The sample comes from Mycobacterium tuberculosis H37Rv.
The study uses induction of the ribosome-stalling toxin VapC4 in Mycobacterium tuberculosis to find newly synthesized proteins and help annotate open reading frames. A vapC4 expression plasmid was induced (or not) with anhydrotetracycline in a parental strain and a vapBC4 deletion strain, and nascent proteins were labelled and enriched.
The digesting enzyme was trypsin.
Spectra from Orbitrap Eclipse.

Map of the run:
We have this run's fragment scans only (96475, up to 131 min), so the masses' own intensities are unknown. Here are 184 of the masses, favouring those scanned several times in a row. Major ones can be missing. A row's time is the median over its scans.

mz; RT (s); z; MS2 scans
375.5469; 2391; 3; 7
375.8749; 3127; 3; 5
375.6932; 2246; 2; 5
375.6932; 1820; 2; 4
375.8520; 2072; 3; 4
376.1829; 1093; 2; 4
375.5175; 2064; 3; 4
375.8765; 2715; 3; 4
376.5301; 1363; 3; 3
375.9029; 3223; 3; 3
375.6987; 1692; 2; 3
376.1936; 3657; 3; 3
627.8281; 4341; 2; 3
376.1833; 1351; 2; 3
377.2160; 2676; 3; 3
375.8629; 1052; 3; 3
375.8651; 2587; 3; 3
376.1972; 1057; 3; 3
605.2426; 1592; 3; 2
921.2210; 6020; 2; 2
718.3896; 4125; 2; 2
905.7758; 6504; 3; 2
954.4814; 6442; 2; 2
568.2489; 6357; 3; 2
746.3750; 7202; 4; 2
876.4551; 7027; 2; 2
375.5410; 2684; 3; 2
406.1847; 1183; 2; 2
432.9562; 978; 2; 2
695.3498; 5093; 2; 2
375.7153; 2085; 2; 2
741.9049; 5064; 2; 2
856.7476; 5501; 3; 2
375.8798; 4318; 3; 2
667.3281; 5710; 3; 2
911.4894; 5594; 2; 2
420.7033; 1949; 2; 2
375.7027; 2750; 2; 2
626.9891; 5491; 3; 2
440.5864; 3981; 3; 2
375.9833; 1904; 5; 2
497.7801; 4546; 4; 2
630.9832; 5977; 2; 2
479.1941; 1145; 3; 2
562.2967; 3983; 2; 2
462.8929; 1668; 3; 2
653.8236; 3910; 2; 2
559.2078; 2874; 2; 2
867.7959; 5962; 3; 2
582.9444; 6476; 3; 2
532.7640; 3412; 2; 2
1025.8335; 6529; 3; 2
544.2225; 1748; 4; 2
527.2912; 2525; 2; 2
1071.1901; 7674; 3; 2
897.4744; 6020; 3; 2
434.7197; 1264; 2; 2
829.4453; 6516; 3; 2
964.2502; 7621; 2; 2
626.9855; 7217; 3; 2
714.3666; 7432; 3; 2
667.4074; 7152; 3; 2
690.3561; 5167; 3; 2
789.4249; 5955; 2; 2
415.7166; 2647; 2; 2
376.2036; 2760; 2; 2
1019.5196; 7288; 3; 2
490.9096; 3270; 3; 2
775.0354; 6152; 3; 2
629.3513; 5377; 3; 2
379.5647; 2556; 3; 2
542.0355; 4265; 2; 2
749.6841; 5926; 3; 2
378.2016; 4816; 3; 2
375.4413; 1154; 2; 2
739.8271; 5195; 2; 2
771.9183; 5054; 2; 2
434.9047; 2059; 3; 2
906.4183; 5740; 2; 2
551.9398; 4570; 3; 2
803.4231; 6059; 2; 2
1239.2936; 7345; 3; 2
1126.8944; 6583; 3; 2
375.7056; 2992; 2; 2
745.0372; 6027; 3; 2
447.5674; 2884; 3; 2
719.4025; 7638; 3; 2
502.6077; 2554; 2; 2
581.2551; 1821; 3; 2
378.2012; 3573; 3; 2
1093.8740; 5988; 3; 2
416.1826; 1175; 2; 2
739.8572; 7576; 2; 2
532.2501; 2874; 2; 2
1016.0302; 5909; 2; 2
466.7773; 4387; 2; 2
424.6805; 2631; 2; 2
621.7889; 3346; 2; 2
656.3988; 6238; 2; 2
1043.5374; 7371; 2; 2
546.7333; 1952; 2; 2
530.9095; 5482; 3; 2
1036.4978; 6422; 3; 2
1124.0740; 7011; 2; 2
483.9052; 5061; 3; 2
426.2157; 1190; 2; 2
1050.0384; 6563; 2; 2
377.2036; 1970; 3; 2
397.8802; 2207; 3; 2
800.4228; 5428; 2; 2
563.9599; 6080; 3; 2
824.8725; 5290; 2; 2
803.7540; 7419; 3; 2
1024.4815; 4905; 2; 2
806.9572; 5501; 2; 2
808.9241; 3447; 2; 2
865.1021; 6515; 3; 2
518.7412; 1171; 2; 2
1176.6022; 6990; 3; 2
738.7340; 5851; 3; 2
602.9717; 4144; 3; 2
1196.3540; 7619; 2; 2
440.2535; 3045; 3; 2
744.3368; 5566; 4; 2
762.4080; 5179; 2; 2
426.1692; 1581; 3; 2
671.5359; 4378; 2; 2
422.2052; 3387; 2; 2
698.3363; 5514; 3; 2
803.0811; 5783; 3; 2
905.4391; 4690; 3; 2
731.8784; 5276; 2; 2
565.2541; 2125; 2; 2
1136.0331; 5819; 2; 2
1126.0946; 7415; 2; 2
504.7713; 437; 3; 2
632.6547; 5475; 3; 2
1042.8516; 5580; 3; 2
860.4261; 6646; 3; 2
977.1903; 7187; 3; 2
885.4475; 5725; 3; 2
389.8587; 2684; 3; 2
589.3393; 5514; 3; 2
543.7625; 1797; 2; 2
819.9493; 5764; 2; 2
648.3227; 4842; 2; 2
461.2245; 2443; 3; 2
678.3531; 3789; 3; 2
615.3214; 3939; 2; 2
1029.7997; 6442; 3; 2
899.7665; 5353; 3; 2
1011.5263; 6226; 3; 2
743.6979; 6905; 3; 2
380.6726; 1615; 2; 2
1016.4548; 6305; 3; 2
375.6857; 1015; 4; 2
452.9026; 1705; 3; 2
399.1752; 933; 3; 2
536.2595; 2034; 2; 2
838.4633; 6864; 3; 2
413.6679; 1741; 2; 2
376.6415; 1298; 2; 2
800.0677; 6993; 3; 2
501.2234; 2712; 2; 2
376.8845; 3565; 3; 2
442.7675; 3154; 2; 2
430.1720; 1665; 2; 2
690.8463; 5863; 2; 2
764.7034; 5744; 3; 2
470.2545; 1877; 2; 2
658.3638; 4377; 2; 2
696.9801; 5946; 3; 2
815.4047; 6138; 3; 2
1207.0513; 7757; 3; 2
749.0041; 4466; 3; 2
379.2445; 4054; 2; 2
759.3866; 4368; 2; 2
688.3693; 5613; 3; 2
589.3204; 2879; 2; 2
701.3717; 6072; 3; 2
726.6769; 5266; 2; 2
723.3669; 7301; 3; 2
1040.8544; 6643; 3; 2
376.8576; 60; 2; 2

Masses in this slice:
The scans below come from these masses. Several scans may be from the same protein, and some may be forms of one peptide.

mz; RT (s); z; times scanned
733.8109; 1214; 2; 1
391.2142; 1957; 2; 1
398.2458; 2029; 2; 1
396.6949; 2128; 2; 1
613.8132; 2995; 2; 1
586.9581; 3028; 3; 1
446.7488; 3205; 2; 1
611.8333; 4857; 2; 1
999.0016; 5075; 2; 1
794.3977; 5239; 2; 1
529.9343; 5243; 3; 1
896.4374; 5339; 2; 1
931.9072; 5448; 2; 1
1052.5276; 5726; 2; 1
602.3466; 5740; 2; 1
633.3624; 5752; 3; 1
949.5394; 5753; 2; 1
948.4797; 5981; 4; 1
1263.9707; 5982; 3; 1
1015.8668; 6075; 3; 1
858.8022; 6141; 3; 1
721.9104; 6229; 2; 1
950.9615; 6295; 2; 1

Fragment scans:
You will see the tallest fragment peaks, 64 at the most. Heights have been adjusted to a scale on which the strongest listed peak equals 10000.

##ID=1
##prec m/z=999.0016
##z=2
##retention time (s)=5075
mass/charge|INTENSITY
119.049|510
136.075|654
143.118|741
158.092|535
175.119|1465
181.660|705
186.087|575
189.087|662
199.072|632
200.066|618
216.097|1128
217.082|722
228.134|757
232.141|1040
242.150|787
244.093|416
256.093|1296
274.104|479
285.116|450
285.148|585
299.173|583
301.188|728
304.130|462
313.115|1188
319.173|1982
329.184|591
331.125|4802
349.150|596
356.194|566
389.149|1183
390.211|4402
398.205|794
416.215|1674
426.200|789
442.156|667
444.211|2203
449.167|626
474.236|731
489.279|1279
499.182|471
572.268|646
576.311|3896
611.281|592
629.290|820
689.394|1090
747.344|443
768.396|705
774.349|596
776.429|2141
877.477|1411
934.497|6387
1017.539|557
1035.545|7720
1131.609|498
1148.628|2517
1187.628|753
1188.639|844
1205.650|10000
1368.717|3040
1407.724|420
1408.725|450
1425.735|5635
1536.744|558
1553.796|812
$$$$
First choice: DTGGLQGYGLTGTSISVASGR
Match probability: 0.99
Source protein: Type I polyketide synthase (J8J21_07430, A0ABD4PX19)
Matched peaks:
  136.075 Y immonium
  158.092 y1-17
  175.119 y1
  186.087 internal QG
  189.087 a2
  199.072 b2-18
  216.097 internal TGG
  217.082 b2
  228.134 internal GGL
  232.141 y2
  242.150 internal LQ
  256.093 b3-18
  274.104 b3
  299.173 internal GLQ
  313.115 b4-18
  319.173 y3
  329.184 internal TGGL
  331.125 b4
  349.150 internal QGY
  356.194 internal GGLQ
  390.211 y4
  416.215 a5
  426.200 b5-18
  444.211 b5
  489.279 y5
  572.268 b6
  576.311 y6
  611.281 b7-18
  629.290 b7
  689.394 y7
  768.396 y16-18^2+
  774.349 b8-18
  776.429 y8
  877.477 y9
  934.497 y10
  1017.539 y11-18
  1035.545 y11
  1131.609 y12-17
  1148.628 y12
  1205.650 y13
  1368.717 y14
  1407.724 y15-18
  1408.725 y15-18 M+1
  1425.735 y15
  1553.796 y16

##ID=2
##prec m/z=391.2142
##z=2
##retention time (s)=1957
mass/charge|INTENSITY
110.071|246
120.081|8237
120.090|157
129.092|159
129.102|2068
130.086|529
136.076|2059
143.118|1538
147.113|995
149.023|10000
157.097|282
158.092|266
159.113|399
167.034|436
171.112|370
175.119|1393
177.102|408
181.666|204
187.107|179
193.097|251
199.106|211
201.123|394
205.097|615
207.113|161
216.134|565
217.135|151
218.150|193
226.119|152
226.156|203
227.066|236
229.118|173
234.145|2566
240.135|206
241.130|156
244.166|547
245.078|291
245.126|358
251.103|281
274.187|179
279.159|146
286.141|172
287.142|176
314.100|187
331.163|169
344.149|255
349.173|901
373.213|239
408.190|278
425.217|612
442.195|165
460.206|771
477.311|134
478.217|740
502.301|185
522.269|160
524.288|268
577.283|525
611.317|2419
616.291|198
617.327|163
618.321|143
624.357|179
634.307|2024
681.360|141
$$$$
First choice: AVSVYSR
Match probability: 0.95
Source protein: Type I polyketide synthase (J8J21_07430, A0ABD4PX19)
Matched peaks:
  136.076 Y immonium
  143.118 a2
  158.092 y1-17
  171.112 b2
  175.119 y1
  240.135 b3-18
  245.126 y2-17
  408.190 y3-17
  425.217 y3
  524.288 y4
  611.317 y5
Probable second peptide in the scan: FGVEDSK, charge 2, m/z 391.19; its peaks: y1 147.113, b2 205.097, y2 234.145, y3 349.173, y4 478.217, y5 577.283, y6 634.307

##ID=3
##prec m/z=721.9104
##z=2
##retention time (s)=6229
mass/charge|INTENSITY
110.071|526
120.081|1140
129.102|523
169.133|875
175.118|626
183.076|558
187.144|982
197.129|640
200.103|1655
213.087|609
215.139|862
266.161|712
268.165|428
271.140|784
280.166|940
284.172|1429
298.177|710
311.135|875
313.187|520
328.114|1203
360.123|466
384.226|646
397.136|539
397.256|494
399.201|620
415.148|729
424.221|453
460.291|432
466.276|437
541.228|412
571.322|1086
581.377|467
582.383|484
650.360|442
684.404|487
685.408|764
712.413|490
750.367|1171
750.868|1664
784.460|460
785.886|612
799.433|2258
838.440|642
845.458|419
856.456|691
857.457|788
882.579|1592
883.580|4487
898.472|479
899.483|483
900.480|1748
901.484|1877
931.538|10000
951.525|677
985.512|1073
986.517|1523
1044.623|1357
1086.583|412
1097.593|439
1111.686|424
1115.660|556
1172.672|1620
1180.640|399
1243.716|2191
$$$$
First choice: AQAGALPALFSGLAR
Match probability: 0.99
Source protein: Type I polyketide synthase (J8J21_07430, A0ABD4PX19)
Matched peaks:
  120.081 F immonium
  175.118 y1
  183.076 b2-17
  200.103 b2
  271.140 b3
  311.135 b4-17
  313.187 internal AGAL
  399.201 b5
  466.276 y9^2+
  650.360 y6
  931.538 y9
  1044.623 y10
  1115.660 y11
  1172.672 y12
  1180.640 b13-17
  1243.716 y13

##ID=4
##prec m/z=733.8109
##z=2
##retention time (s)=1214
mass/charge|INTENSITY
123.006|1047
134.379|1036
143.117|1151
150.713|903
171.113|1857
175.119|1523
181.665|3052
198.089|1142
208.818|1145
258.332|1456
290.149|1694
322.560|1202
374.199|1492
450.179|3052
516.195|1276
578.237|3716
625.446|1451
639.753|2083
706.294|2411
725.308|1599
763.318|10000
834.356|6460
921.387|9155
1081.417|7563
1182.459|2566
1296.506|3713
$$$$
First choice: VAGGTC[Carbamidomethyl]SAGQQC[Carbamidomethyl]DR
Match probability: 0.99
Source protein: Probable membrane protein (Rv1004c, O05589)
Matched peaks:
  143.117 a2
  171.113 b2
  175.119 y1
  290.149 y2
  450.179 y3
  578.237 y4
  639.753 y12-18^2+
  706.294 y5
  763.318 y6
  834.356 y7
  921.387 y8
  1081.417 y9
  1182.459 y10
  1296.506 y12

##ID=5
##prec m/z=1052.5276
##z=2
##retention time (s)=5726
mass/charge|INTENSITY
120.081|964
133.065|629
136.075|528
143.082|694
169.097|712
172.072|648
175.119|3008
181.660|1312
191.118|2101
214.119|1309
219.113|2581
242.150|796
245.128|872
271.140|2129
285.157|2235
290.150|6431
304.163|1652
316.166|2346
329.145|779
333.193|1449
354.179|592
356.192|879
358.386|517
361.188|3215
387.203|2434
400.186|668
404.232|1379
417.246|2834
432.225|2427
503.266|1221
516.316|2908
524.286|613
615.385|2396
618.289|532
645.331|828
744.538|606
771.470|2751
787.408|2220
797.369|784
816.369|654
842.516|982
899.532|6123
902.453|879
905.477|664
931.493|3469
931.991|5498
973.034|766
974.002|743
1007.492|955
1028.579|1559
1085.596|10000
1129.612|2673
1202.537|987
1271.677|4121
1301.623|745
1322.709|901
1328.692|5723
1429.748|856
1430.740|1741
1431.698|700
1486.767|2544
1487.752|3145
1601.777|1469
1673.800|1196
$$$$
First choice: AFAAAADGTGWGEGAGVVVLER
Match probability: 0.99
Source protein: Type I polyketide synthase (J8J21_07430, A0ABD4PX19)
Matched peaks:
  120.081 F immonium
  143.082 internal AA
  175.119 y1
  191.118 a2
  214.119 internal AAA
  219.113 b2
  285.157 internal AAAA
  290.150 b3
  304.163 y2
  329.145 internal AAAD
  333.193 a4
  361.188 b4
  404.232 a5
  417.246 y3
  432.225 b5
  503.266 b6
  516.316 y4
  615.385 y5
  618.289 b7
  771.470 y7
  842.516 y8
  899.532 y9
  1028.579 y10
  1085.596 y11
  1271.677 y12
  1328.692 y13
  1429.748 y14
  1486.767 y15
  1601.777 y16

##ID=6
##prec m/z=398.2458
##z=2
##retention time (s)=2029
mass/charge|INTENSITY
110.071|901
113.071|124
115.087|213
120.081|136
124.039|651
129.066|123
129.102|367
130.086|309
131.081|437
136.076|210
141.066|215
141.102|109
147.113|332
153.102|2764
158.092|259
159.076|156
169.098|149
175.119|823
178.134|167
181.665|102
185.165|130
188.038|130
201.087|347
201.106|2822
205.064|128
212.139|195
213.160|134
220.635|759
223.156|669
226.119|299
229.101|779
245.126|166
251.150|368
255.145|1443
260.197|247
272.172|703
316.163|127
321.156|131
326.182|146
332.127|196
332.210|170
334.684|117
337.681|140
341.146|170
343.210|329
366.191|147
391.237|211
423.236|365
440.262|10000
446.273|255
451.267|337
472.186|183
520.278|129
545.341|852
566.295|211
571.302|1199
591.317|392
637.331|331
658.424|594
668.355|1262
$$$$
First choice: HLVLASR
Match probability: 0.90
Source protein: Type I polyketide synthase (J8J21_07430, A0ABD4PX19)
Matched peaks:
  110.071 H immonium
  158.092 y1-17
  175.119 y1
  223.156 a2
  245.126 y2-17
  251.150 b2
  316.163 y3-17
  332.210 b3-18
  446.273 y4
  545.341 y5
  658.424 y6
Probable second peptide in the scan: GAPMPAPR, charge 2, m/z 398.71; its peaks: b2 129.066, b3 226.119, y2 272.172, y3 343.210, y4 440.262, y5 571.302, y6 668.355

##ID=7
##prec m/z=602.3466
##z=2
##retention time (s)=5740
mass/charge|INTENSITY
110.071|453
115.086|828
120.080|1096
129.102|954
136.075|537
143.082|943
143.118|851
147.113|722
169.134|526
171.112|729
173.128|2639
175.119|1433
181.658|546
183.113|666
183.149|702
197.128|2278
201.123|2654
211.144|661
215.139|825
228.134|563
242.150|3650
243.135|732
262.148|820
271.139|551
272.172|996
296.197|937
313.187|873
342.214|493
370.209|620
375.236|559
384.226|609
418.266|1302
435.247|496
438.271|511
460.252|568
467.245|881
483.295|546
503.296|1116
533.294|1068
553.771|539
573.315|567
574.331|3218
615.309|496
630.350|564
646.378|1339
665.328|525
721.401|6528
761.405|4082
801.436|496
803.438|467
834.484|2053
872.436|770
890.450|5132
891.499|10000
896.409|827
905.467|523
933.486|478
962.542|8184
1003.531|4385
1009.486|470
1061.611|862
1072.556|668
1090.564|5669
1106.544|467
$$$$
First choice: AAVAGLFAQLSR
Match probability: 0.99
Source protein: Type I polyketide synthase (J8J21_07430, A0ABD4PX19)
Matched peaks:
  115.086 a2
  120.080 F immonium
  143.082 b2
  143.118 internal AV-28
  171.112 internal AV
  175.119 y1
  228.134 internal VAG
  242.150 b3
  262.148 y2
  313.187 b4
  342.214 a5
  370.209 b5
  375.236 y3
  483.295 b6
  503.296 y4
  574.331 y5
  721.401 y6
  834.484 y7
  891.499 y8
  962.542 y9
  1061.611 y10
Probable second peptide in the scan: ISLEDLDSALK, charge 2, m/z 602.33; its peaks: y1 147.113, b2 201.123, y4 418.266, y5 533.294, y6 646.378, y7 761.405, y8 890.450, y9 1003.531, y10 1090.564

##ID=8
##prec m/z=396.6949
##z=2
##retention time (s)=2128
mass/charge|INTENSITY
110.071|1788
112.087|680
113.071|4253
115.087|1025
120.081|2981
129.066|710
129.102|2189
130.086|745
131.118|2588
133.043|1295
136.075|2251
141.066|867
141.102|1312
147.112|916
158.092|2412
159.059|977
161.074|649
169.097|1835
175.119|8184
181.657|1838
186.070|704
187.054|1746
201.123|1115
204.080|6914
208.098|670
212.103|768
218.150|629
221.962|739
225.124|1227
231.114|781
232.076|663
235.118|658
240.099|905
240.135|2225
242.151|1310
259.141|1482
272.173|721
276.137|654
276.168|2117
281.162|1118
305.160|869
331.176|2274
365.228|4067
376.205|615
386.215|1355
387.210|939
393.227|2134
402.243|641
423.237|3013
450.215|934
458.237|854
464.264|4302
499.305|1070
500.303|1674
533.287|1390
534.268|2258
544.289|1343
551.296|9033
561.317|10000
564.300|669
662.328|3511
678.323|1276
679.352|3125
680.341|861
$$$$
First choice: C[Carbamidomethyl]APAAFR
Match probability: 0.85
Source protein: Type I polyketide synthase (J8J21_07430, A0ABD4PX19)
Matched peaks:
  112.087 R-17 immonium
  120.081 F immonium
  133.043 a1
  158.092 y1-17
  175.119 y1
  204.080 a2
  232.076 b2
  240.135 internal APA
  281.162 y5^2+
  305.160 y2-17
  393.227 y3
  464.264 y4
  544.289 y5-17
  561.317 y5

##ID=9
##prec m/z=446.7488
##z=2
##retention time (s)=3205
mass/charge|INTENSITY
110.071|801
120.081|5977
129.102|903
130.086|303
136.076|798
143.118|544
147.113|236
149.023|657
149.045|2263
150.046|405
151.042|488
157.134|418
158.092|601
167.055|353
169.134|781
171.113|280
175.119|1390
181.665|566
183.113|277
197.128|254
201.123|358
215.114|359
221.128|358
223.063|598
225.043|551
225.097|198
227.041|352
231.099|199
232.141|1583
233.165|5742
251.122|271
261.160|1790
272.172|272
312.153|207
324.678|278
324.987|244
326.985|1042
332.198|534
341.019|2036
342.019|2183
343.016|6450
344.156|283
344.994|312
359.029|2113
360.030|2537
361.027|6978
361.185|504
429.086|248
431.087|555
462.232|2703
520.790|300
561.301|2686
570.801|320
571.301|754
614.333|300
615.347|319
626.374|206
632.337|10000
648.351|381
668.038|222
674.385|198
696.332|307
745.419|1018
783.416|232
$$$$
First choice: FLAVTEGR
Match probability: 0.99
Source protein: Type I polyketide synthase (J8J21_07430, A0ABD4PX19)
Matched peaks:
  120.081 F immonium
  143.118 internal AV-28
  158.092 y1-17
  171.113 internal AV
  175.119 y1
  183.113 internal VT-18
  201.123 internal VT
  215.114 y2-17
  231.099 internal TE
  232.141 y2
  233.165 a2
  261.160 b2
  332.198 b3
  344.156 y3-17
  361.185 y3
  462.232 y4
  561.301 y5
  614.333 y6-18
  632.337 y6
  745.419 y7

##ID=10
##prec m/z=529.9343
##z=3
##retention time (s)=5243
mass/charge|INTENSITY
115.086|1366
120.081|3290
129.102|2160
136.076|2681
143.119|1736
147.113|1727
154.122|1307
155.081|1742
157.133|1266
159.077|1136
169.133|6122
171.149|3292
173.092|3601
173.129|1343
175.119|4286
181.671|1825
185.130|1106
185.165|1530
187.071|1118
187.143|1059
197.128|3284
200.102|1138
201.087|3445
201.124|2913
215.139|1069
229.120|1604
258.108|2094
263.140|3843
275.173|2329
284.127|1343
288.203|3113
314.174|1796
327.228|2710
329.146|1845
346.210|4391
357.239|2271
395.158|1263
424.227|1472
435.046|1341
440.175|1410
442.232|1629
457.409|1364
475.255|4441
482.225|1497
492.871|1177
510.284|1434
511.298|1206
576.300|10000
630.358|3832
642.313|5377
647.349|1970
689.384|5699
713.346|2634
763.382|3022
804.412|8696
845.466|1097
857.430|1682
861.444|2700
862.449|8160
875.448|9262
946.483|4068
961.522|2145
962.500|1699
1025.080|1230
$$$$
First choice: AEGAAELAADLTEAGAK
Match probability: 0.99
Source protein: Type I polyketide synthase (J8J21_07430, A0ABD4PX19)
Matched peaks:
  129.102 y1-18
  147.113 y1
  157.133 internal LA-28
  159.077 internal EG-28
  173.092 a2
  185.130 internal LA
  187.071 internal EG
  187.143 internal LT-28
  197.128 internal LT-18
  200.102 internal GAA
  201.087 b2
  201.124 y2-17
  215.139 internal LT
  229.120 y5-18^2+
  258.108 b3
  275.173 y3
  314.174 internal AEL
  329.146 b4
  346.210 y4
  475.255 y5
  576.300 y6
  642.313 b7
  689.384 y7
  713.346 b8
  804.412 y8
  857.430 y9-18
  875.448 y9
  946.483 y10

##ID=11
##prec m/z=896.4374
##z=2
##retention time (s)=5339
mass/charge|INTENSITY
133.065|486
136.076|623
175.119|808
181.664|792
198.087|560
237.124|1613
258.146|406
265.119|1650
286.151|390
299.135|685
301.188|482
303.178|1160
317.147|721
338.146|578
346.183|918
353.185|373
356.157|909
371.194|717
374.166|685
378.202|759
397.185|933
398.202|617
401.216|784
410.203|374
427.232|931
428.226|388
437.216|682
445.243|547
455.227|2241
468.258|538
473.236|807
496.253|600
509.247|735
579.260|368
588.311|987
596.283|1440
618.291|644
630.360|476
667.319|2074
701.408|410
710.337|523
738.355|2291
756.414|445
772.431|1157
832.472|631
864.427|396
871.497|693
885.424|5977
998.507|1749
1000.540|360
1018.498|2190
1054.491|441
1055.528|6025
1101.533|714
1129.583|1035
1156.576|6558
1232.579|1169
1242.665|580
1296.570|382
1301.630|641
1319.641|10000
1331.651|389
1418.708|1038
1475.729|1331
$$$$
First choice: GSATGVYTGIFAASYGNR
Match probability: 0.99
Source protein: Type I polyketide synthase (J8J21_07430, A0ABD4PX19)
Matched peaks:
  136.076 Y immonium
  175.119 y1
  198.087 b3-18
  258.146 internal TGV
  299.135 b4-18
  317.147 b4
  346.183 y3
  356.157 b5-18
  374.166 b5
  445.243 a6
  455.227 b6-18
  473.236 b6
  509.247 y4
  596.283 y5
  618.291 b7-18
  667.319 y6
  738.355 y7
  885.424 y8
  998.507 y9
  1055.528 y10
  1156.576 y11
  1301.630 y12-18
  1319.641 y12
  1418.708 y13
  1475.729 y14
Probable second peptide in the scan: TYLAMC[Carbamidomethyl]SVEGGM[Oxidation]EIEEVAATKPER, charge 3, m/z 896.42; its peaks: b2 265.119, b3 378.202, y3 401.216, y5 630.360, y7 772.431, y8 871.497, y9 1000.540, y10 1129.583, y11 1242.665

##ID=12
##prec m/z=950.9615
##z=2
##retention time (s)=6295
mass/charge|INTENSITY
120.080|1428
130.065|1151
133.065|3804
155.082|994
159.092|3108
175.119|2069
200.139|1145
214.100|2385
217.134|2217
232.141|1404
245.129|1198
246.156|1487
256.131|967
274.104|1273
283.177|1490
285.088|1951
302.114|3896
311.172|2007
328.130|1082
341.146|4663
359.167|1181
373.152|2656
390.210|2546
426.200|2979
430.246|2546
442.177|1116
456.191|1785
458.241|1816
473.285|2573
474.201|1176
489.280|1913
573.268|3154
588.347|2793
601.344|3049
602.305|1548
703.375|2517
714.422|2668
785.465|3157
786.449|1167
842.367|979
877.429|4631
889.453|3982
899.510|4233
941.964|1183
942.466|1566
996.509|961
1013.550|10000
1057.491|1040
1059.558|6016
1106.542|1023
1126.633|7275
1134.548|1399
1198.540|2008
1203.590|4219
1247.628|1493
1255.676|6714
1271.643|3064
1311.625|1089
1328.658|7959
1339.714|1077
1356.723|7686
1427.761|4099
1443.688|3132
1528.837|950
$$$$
First choice: FPGGVDGPDGLWDVVSAGR
Match probability: 0.99
Source protein: Type I polyketide synthase (J8J21_07430, A0ABD4PX19)
Matched peaks:
  120.080 F immonium
  159.092 W immonium
  175.119 y1
  217.134 a2
  232.141 y2
  245.129 b2
  311.172 internal PGGV
  359.167 b4
  390.210 y4
  426.200 internal PGGVD
  430.246 a5
  458.241 b5
  489.280 y5
  573.268 b6
  588.347 y6
  703.375 y7
  842.367 b9
  877.429 y18^2+
  889.453 y8
  941.964 p-18^2+
  942.466 p-18^2+ M+1
  1059.558 y10
  1271.643 y12
  1311.625 y13-17
  1328.658 y13
  1443.688 y14
Probable second peptide in the scan: WDATATELNNALQNLAR, charge 2, m/z 950.98; its peaks: y2 246.156, b2 302.114, b3 373.152, y4 473.285, b4 474.201, y5 601.344, y6 714.422, y7 785.465, y8 899.510, y9 1013.550, y10 1126.633, y11 1255.676, y12 1356.723, y13 1427.761

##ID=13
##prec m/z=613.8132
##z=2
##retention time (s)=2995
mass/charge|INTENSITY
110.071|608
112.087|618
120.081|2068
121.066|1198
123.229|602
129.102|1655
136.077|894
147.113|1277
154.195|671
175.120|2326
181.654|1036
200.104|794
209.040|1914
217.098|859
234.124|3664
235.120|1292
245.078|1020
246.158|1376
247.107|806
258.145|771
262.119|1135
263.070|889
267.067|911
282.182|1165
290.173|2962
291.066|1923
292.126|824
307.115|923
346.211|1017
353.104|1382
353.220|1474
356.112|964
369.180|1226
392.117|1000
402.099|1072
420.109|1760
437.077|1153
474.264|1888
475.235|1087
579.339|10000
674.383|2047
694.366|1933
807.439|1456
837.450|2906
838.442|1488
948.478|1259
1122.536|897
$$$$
First choice: NFQYTVQAQK
Match probability: 0.99
Source protein: Probable sulfate-binding lipoprotein SubI (subI, P71744)
Matched peaks:
  120.081 F immonium
  129.102 y1-18
  136.077 Y immonium
  147.113 y1
  234.124 a2
  258.145 y2-17
  262.119 b2
  346.211 y3
  474.264 y4
  674.383 y6
  837.450 y7
  948.478 y8-17

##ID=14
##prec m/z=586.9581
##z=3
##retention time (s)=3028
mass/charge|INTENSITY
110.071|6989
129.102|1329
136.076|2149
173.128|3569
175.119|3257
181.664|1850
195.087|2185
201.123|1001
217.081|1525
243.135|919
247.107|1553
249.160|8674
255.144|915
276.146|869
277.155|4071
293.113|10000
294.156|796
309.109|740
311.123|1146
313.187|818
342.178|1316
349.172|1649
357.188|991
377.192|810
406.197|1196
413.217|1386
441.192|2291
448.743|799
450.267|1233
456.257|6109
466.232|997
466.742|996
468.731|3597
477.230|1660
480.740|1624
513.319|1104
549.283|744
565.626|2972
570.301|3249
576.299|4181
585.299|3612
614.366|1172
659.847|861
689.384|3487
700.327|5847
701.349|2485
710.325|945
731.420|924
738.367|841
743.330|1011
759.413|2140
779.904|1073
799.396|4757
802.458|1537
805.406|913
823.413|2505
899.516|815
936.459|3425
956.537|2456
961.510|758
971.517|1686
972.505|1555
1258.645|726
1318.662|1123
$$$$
First choice: HGVM[Oxidation]PATLHVDEPSPR
Match probability: 0.99
Source protein: Type I polyketide synthase (J8J21_07430, A0ABD4PX19)
Matched peaks:
  110.071 H immonium
  175.119 y1
  195.087 b2
  255.144 y2-17
  276.146 b3-18
  294.156 b3
  342.178 y3-17
  377.192 b4-64
  441.192 b4
  456.257 y4
  468.731 y8^2+
  480.740 b9^2+
  565.626 p-64^3+
  585.299 y5
  659.847 y12^2+
  700.327 y6
  710.325 b7
  759.413 b8-64
  799.396 y7
  805.406 b8-18
  823.413 b8
  936.459 y8
Probable second peptide in the scan: TDGPLIVQSDK, charge 2, m/z 586.81; its peaks: b2 217.081, y3 349.172, y4 477.230, y5 576.299, y6 689.384, y8 899.516, y9 956.537

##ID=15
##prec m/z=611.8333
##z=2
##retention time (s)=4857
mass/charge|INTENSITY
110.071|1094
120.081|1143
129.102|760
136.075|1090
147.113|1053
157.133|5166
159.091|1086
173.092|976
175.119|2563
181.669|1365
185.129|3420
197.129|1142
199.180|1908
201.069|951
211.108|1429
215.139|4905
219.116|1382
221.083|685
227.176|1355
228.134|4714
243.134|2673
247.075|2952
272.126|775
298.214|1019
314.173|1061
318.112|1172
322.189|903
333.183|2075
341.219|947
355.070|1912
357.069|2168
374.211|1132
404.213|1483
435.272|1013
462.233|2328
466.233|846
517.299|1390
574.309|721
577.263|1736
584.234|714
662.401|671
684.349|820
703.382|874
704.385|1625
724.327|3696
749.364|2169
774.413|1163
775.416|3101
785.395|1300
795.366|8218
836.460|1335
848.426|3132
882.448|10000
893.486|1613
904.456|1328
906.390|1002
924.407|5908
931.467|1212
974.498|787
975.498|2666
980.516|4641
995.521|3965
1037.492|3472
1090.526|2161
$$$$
First choice: VQLPTYAFQR
Match probability: 0.99
Source protein: Type I polyketide synthase (J8J21_07430, A0ABD4PX19)
Matched peaks:
  120.081 F immonium
  136.075 Y immonium
  175.119 y1
  211.108 b2-17
  228.134 b2
  341.219 b3
  684.349 y5
  785.395 y6
  882.448 y7
Probable second peptide in the scan: ALLEAFDESAR, charge 2, m/z 611.31; its peaks: b2 185.129, b3 298.214, y4 462.233, y6 724.327, y7 795.366, y8 924.407, y9 1037.492

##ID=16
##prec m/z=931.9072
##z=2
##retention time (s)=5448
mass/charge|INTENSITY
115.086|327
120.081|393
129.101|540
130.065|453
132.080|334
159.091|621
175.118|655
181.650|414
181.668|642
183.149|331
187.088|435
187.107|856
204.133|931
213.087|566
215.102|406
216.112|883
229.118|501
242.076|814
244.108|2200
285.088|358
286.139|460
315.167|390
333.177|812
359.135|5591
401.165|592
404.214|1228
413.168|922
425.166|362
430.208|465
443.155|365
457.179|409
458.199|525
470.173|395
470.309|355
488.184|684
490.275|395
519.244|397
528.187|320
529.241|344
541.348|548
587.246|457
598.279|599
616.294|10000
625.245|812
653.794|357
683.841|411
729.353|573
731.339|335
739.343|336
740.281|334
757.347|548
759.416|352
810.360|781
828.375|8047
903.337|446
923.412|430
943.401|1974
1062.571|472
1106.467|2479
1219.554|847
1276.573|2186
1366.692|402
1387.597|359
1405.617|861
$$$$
First choice: GWDVEGLYDPDPDAEGK
Match probability: 0.99
Source protein: Type I polyketide synthase (J8J21_07430, A0ABD4PX19)
Matched peaks:
  129.101 y1-18
  159.091 W immonium
  187.107 y2-17
  204.133 y2
  213.087 internal DP
  215.102 internal DV
  216.112 a2
  229.118 internal VE
  244.108 b2
  286.139 internal VEG
  315.167 y3-18
  333.177 y3
  359.135 b3
  401.165 internal DVEG
  404.214 y4
  413.168 internal PDAE
  425.166 internal DPDP
  430.208 a4
  458.199 b4
  519.244 y5
  587.246 b5
  598.279 y6-18
  616.294 y6
  625.245 internal PDPDAE
  729.353 a7
  739.343 b7-18
  757.347 b7
  810.360 y15^2+
  828.375 y8
  943.401 y9
  1106.467 y10
  1219.554 y11
  1276.573 y12
  1387.597 y13-18
  1405.617 y13

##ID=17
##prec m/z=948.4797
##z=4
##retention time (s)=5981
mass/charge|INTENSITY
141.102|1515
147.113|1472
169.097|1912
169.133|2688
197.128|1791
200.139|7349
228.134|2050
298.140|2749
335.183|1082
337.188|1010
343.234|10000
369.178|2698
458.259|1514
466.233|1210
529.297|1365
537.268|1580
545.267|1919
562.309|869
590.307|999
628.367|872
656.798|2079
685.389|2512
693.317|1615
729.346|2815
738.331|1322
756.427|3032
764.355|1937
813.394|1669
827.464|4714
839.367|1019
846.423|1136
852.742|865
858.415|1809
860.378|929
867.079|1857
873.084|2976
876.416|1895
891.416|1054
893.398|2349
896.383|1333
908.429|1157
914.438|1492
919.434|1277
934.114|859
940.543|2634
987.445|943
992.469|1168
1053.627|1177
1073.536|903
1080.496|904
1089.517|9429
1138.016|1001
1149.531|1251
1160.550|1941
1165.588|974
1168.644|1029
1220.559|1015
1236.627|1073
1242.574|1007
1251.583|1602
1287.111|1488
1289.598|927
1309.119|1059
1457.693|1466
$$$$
First choice: AAVSSFGISGTNAHLILEEAPVPAPAEAPVEASESTGGR at M+1
Match probability: 0.60
Source protein: Type I polyketide synthase (J8J21_07430, A0ABD4PX19), if the peptide is right
Matched peaks:
  298.140 internal EAP
  337.188 internal PAPA
  369.178 internal APAE
  466.233 internal PAPAE
  537.268 internal PAPAEA
  545.267 y11^2+
  693.317 y7
  729.346 y15^2+
  764.355 y8
  813.394 y17^2+
  893.398 y9
  992.469 y10
  1089.517 y11
  1160.550 y12
  1236.627 y25-18^2+
  1289.598 y13
  1457.693 y15

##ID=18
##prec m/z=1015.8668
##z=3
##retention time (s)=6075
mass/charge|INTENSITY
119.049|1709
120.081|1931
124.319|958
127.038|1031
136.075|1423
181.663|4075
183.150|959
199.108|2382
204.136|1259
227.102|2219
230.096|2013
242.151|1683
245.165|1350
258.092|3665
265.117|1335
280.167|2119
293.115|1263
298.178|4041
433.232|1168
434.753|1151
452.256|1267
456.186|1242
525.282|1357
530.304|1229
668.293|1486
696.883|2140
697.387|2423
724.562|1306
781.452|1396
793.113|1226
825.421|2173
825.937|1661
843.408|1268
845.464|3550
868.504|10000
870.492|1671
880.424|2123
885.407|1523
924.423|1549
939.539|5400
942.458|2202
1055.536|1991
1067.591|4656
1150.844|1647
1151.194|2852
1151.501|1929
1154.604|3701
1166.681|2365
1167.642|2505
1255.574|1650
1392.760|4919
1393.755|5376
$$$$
First choice: LAAGGGGTLEDLVIQPC[Carbamidomethyl]PEVQAPLQAGQVR at M+1
Match probability: 0.90
Source protein: Type I polyketide synthase (J8J21_07430, A0ABD4PX19)
Matched peaks:
  434.753 y8^2+
  530.304 y5
  696.883 y13^2+
  697.387 y13^2+ M+1
  825.421 y15^2+
  868.504 y8
  939.539 y9
  942.458 b11
  1055.536 b12
  1067.591 y10
  1154.604 b13
  1392.760 y13
  1393.755 y13 M+1

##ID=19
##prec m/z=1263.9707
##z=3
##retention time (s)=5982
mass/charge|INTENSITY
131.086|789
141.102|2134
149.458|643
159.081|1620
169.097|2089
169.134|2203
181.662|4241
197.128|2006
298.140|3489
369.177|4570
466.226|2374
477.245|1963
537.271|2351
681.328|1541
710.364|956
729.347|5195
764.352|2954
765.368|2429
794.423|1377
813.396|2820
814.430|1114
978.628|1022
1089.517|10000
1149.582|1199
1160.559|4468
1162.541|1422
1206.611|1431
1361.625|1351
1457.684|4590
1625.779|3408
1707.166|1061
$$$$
First choice: AAVSSFGISGTNAHLILEEAPVPAPAEAPVEASESTGGR
Match probability: 0.60
Source protein: Type I polyketide synthase (J8J21_07430, A0ABD4PX19), if the peptide is right
Matched peaks:
  141.102 internal AP-28
  169.097 internal AP
  169.134 internal PV-28
  197.128 internal PV
  298.140 internal EAP
  369.177 internal APAE
  477.245 y5
  537.271 internal PAPAEA
  729.347 y15^2+
  764.352 y8
  813.396 y17^2+
  1089.517 y11
  1160.559 y12
  1457.684 y15
  1625.779 y17

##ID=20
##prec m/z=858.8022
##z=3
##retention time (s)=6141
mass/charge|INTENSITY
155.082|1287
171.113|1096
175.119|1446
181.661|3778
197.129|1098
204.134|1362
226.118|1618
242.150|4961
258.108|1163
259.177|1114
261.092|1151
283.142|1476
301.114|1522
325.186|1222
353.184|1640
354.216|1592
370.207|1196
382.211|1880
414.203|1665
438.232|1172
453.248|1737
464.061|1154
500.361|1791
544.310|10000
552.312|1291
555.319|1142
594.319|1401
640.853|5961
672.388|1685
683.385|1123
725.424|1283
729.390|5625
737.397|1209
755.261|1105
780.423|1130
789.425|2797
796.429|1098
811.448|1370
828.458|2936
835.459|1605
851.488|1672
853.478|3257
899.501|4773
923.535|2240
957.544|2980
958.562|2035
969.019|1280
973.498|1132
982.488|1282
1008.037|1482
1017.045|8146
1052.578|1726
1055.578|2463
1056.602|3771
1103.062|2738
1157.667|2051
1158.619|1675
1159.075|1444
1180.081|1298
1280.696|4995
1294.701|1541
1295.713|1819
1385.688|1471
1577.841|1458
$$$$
First choice: EQLIAGLAGLAAGEPGAGVAVGQPGSVGK
Match probability: 0.90
Source protein: Type I polyketide synthase (J8J21_07430, A0ABD4PX19)
Matched peaks:
  204.134 y2
  226.118 internal PGA
  258.108 b2
  283.142 internal GQP
  353.184 b3-18
  382.211 internal VGQP
  453.248 internal PGAGVA
  544.310 y6
  555.319 b5
  594.319 b6-18
  640.853 y15^2+
  725.424 b7
  729.390 y8
  828.458 y9
  853.478 b9
  899.501 y10
  1055.578 y12
  1280.696 y15
  1294.701 b14
  1295.713 b14 M+1
Probable second peptide in the scan: GALQGDPASSLPDAHTVWVGDVLIR, charge 3, m/z 858.78; its peaks: y1 175.119, b3 242.150, b4 370.207, y10 1157.667, y14 1577.841

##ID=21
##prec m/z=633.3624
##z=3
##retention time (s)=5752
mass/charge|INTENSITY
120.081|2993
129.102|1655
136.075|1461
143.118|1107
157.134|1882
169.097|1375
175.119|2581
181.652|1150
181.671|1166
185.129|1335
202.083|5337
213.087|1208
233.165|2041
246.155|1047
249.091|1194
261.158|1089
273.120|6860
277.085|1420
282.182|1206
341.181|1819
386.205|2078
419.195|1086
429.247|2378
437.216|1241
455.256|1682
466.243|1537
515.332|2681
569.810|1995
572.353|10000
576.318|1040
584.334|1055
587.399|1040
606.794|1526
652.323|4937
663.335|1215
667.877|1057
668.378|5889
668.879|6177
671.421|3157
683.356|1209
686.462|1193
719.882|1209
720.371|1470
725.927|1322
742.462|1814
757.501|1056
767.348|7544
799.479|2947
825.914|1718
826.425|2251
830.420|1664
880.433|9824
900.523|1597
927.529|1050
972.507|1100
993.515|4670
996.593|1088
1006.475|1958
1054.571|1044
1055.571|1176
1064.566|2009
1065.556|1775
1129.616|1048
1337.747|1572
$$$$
First choice: LADGTVVITGATGAVGGVLAR
Match probability: 0.99
Source protein: Type I polyketide synthase (J8J21_07430, A0ABD4PX19)
Matched peaks:
  157.134 a2
  175.119 y1
  185.129 b2
  246.155 y2
  515.332 y5
  572.353 y6
  671.421 y7
  742.462 y8
  799.479 y9
  900.523 y10
  927.529 b10
  1129.616 y13
Probable second peptide in the scan: SNALLDWAYGR, charge 2, m/z 633.32; its peaks: b2 202.083, b3 273.120, b4 386.205, y4 466.243, y5 652.323, y6 767.348, y7 880.433, y8 993.515

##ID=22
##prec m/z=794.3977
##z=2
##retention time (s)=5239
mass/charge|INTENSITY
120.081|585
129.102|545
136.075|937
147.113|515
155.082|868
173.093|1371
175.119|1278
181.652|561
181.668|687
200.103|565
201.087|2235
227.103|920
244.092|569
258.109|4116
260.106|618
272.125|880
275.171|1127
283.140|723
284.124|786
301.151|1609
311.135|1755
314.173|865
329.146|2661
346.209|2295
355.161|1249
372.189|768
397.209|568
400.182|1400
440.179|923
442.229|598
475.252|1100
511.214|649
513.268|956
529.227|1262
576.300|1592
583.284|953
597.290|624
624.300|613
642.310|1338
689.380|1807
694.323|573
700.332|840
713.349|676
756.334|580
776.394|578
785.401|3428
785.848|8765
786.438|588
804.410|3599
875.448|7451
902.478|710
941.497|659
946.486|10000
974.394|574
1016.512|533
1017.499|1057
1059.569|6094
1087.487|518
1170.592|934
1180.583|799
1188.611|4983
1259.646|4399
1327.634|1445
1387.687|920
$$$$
The same neutral mass as scan 10, at another charge and at about the same time. The peaks in common include scan 10's y3, y4, y5, y6, y7, y8, y9 and y10.
First choice: AEGAAELAADLTEAGAK
Match probability: 0.99
Source protein: Type I polyketide synthase (J8J21_07430, A0ABD4PX19)
Matched peaks:
  129.102 y1-18
  147.113 y1
  173.093 a2
  200.103 internal GAA
  201.087 b2
  258.109 b3
  272.125 internal AAE
  275.171 y3
  301.151 a4
  311.135 b4-18
  314.173 internal AEL
  329.146 b4
  346.209 y4
  372.189 a5
  400.182 b5
  475.252 y5
  511.214 b6-18
  529.227 b6
  576.300 y6
  624.300 b7-18
  642.310 b7
  689.380 y7
  713.349 b8
  804.410 y8
  875.448 y9
  946.486 y10
  1059.569 y11
  1170.592 y12-18
  1188.611 y12
  1259.646 y13

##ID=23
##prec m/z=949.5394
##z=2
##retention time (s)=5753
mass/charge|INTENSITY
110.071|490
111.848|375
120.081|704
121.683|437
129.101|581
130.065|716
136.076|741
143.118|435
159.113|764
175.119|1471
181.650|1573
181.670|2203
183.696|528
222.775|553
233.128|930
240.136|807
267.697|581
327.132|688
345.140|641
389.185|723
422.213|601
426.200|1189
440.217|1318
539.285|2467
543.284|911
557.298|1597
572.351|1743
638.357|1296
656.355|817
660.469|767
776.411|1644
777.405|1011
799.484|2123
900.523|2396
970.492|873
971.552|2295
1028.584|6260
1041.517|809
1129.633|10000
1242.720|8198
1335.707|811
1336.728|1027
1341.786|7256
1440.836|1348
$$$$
Same neutral mass as scan 21, in a different charge state and at about the same time. The peaks in common include that scan's y1, y6, y9, y10 and y13.
First choice: LADGTVVITGATGAVGGVLAR
Match probability: 0.99
Source protein: Type I polyketide synthase (J8J21_07430, A0ABD4PX19)
Matched peaks:
  175.119 y1
  345.140 internal ADGT
  440.217 b5-18
  539.285 b6-18
  557.298 b6
  572.351 y6
  638.357 b7-18
  656.355 b7
  799.484 y9
  900.523 y10
  971.552 y11
  1028.584 y12
  1129.633 y13
  1242.720 y14
  1341.786 y15
  1440.836 y16

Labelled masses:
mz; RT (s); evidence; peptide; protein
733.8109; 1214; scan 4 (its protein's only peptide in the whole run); VAGGTC[Carbamidomethyl]SAGQQC[Carbamidomethyl]DR; Probable membrane protein (O05589) (rests on one peptide)
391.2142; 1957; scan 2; AVSVYSR; Type I polyketide synthase (A0ABD4PX19)
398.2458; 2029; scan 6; HLVLASR; Type I polyketide synthase (A0ABD4PX19)
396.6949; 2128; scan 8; C[Carbamidomethyl]APAAFR; Type I polyketide synthase (A0ABD4PX19)
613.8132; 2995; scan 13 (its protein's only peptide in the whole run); NFQYTVQAQK; subI (rests on one peptide)
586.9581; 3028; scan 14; HGVM[Oxidation]PATLHVDEPSPR; Type I polyketide synthase (A0ABD4PX19)
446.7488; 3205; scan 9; FLAVTEGR; Type I polyketide synthase (A0ABD4PX19)
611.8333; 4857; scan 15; VQLPTYAFQR; Type I polyketide synthase (A0ABD4PX19)
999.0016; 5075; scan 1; DTGGLQGYGLTGTSISVASGR; Type I polyketide synthase (A0ABD4PX19)
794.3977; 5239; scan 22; AEGAAELAADLTEAGAK; Type I polyketide synthase (A0ABD4PX19)
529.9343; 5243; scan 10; AEGAAELAADLTEAGAK; Type I polyketide synthase (A0ABD4PX19)
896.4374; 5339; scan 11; GSATGVYTGIFAASYGNR; Type I polyketide synthase (A0ABD4PX19)
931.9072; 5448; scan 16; GWDVEGLYDPDPDAEGK; Type I polyketide synthase (A0ABD4PX19)
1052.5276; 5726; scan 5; AFAAAADGTGWGEGAGVVVLER; Type I polyketide synthase (A0ABD4PX19)
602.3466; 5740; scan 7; AAVAGLFAQLSR; Type I polyketide synthase (A0ABD4PX19)
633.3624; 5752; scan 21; LADGTVVITGATGAVGGVLAR; Type I polyketide synthase (A0ABD4PX19)
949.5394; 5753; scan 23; LADGTVVITGATGAVGGVLAR; Type I polyketide synthase (A0ABD4PX19)
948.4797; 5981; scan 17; AAVSSFGISGTNAHLILEEAPVPAPAEAPVEASESTGGR at M+1 (uncertain); Type I polyketide synthase (A0ABD4PX19), if the peptide is right
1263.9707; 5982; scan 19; AAVSSFGISGTNAHLILEEAPVPAPAEAPVEASESTGGR (uncertain); Type I polyketide synthase (A0ABD4PX19), if the peptide is right
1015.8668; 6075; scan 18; LAAGGGGTLEDLVIQPC[Carbamidomethyl]PEVQAPLQAGQVR at M+1; Type I polyketide synthase (A0ABD4PX19)
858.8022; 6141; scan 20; EQLIAGLAGLAAGEPGAGVAVGQPGSVGK; Type I polyketide synthase (A0ABD4PX19)
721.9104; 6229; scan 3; AQAGALPALFSGLAR; Type I polyketide synthase (A0ABD4PX19)
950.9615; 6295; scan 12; FPGGVDGPDGLWDVVSAGR; Type I polyketide synthase (A0ABD4PX19)

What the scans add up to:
- Scans 1, 2, 3, 5, 6, 7, 8, 9, 10, 11, 12, 14, 15, 16, 18, 20, 21, 22 and 23: 17 peptides of Type I polyketide synthase (J8J21_07430, A0ABD4PX19). These scans cover residues 51-69, 80-96, 153-191, 262-283, 403-418, 545-573, 902-911, 1030-1036, 1395-1424, 1589-1596, 1687-1693, 1716-1736, 1746-1752, 1757-1773, 1785-1796 and 1957-1971 of its 2107 residues. Scans 17 and 19 may belong here too.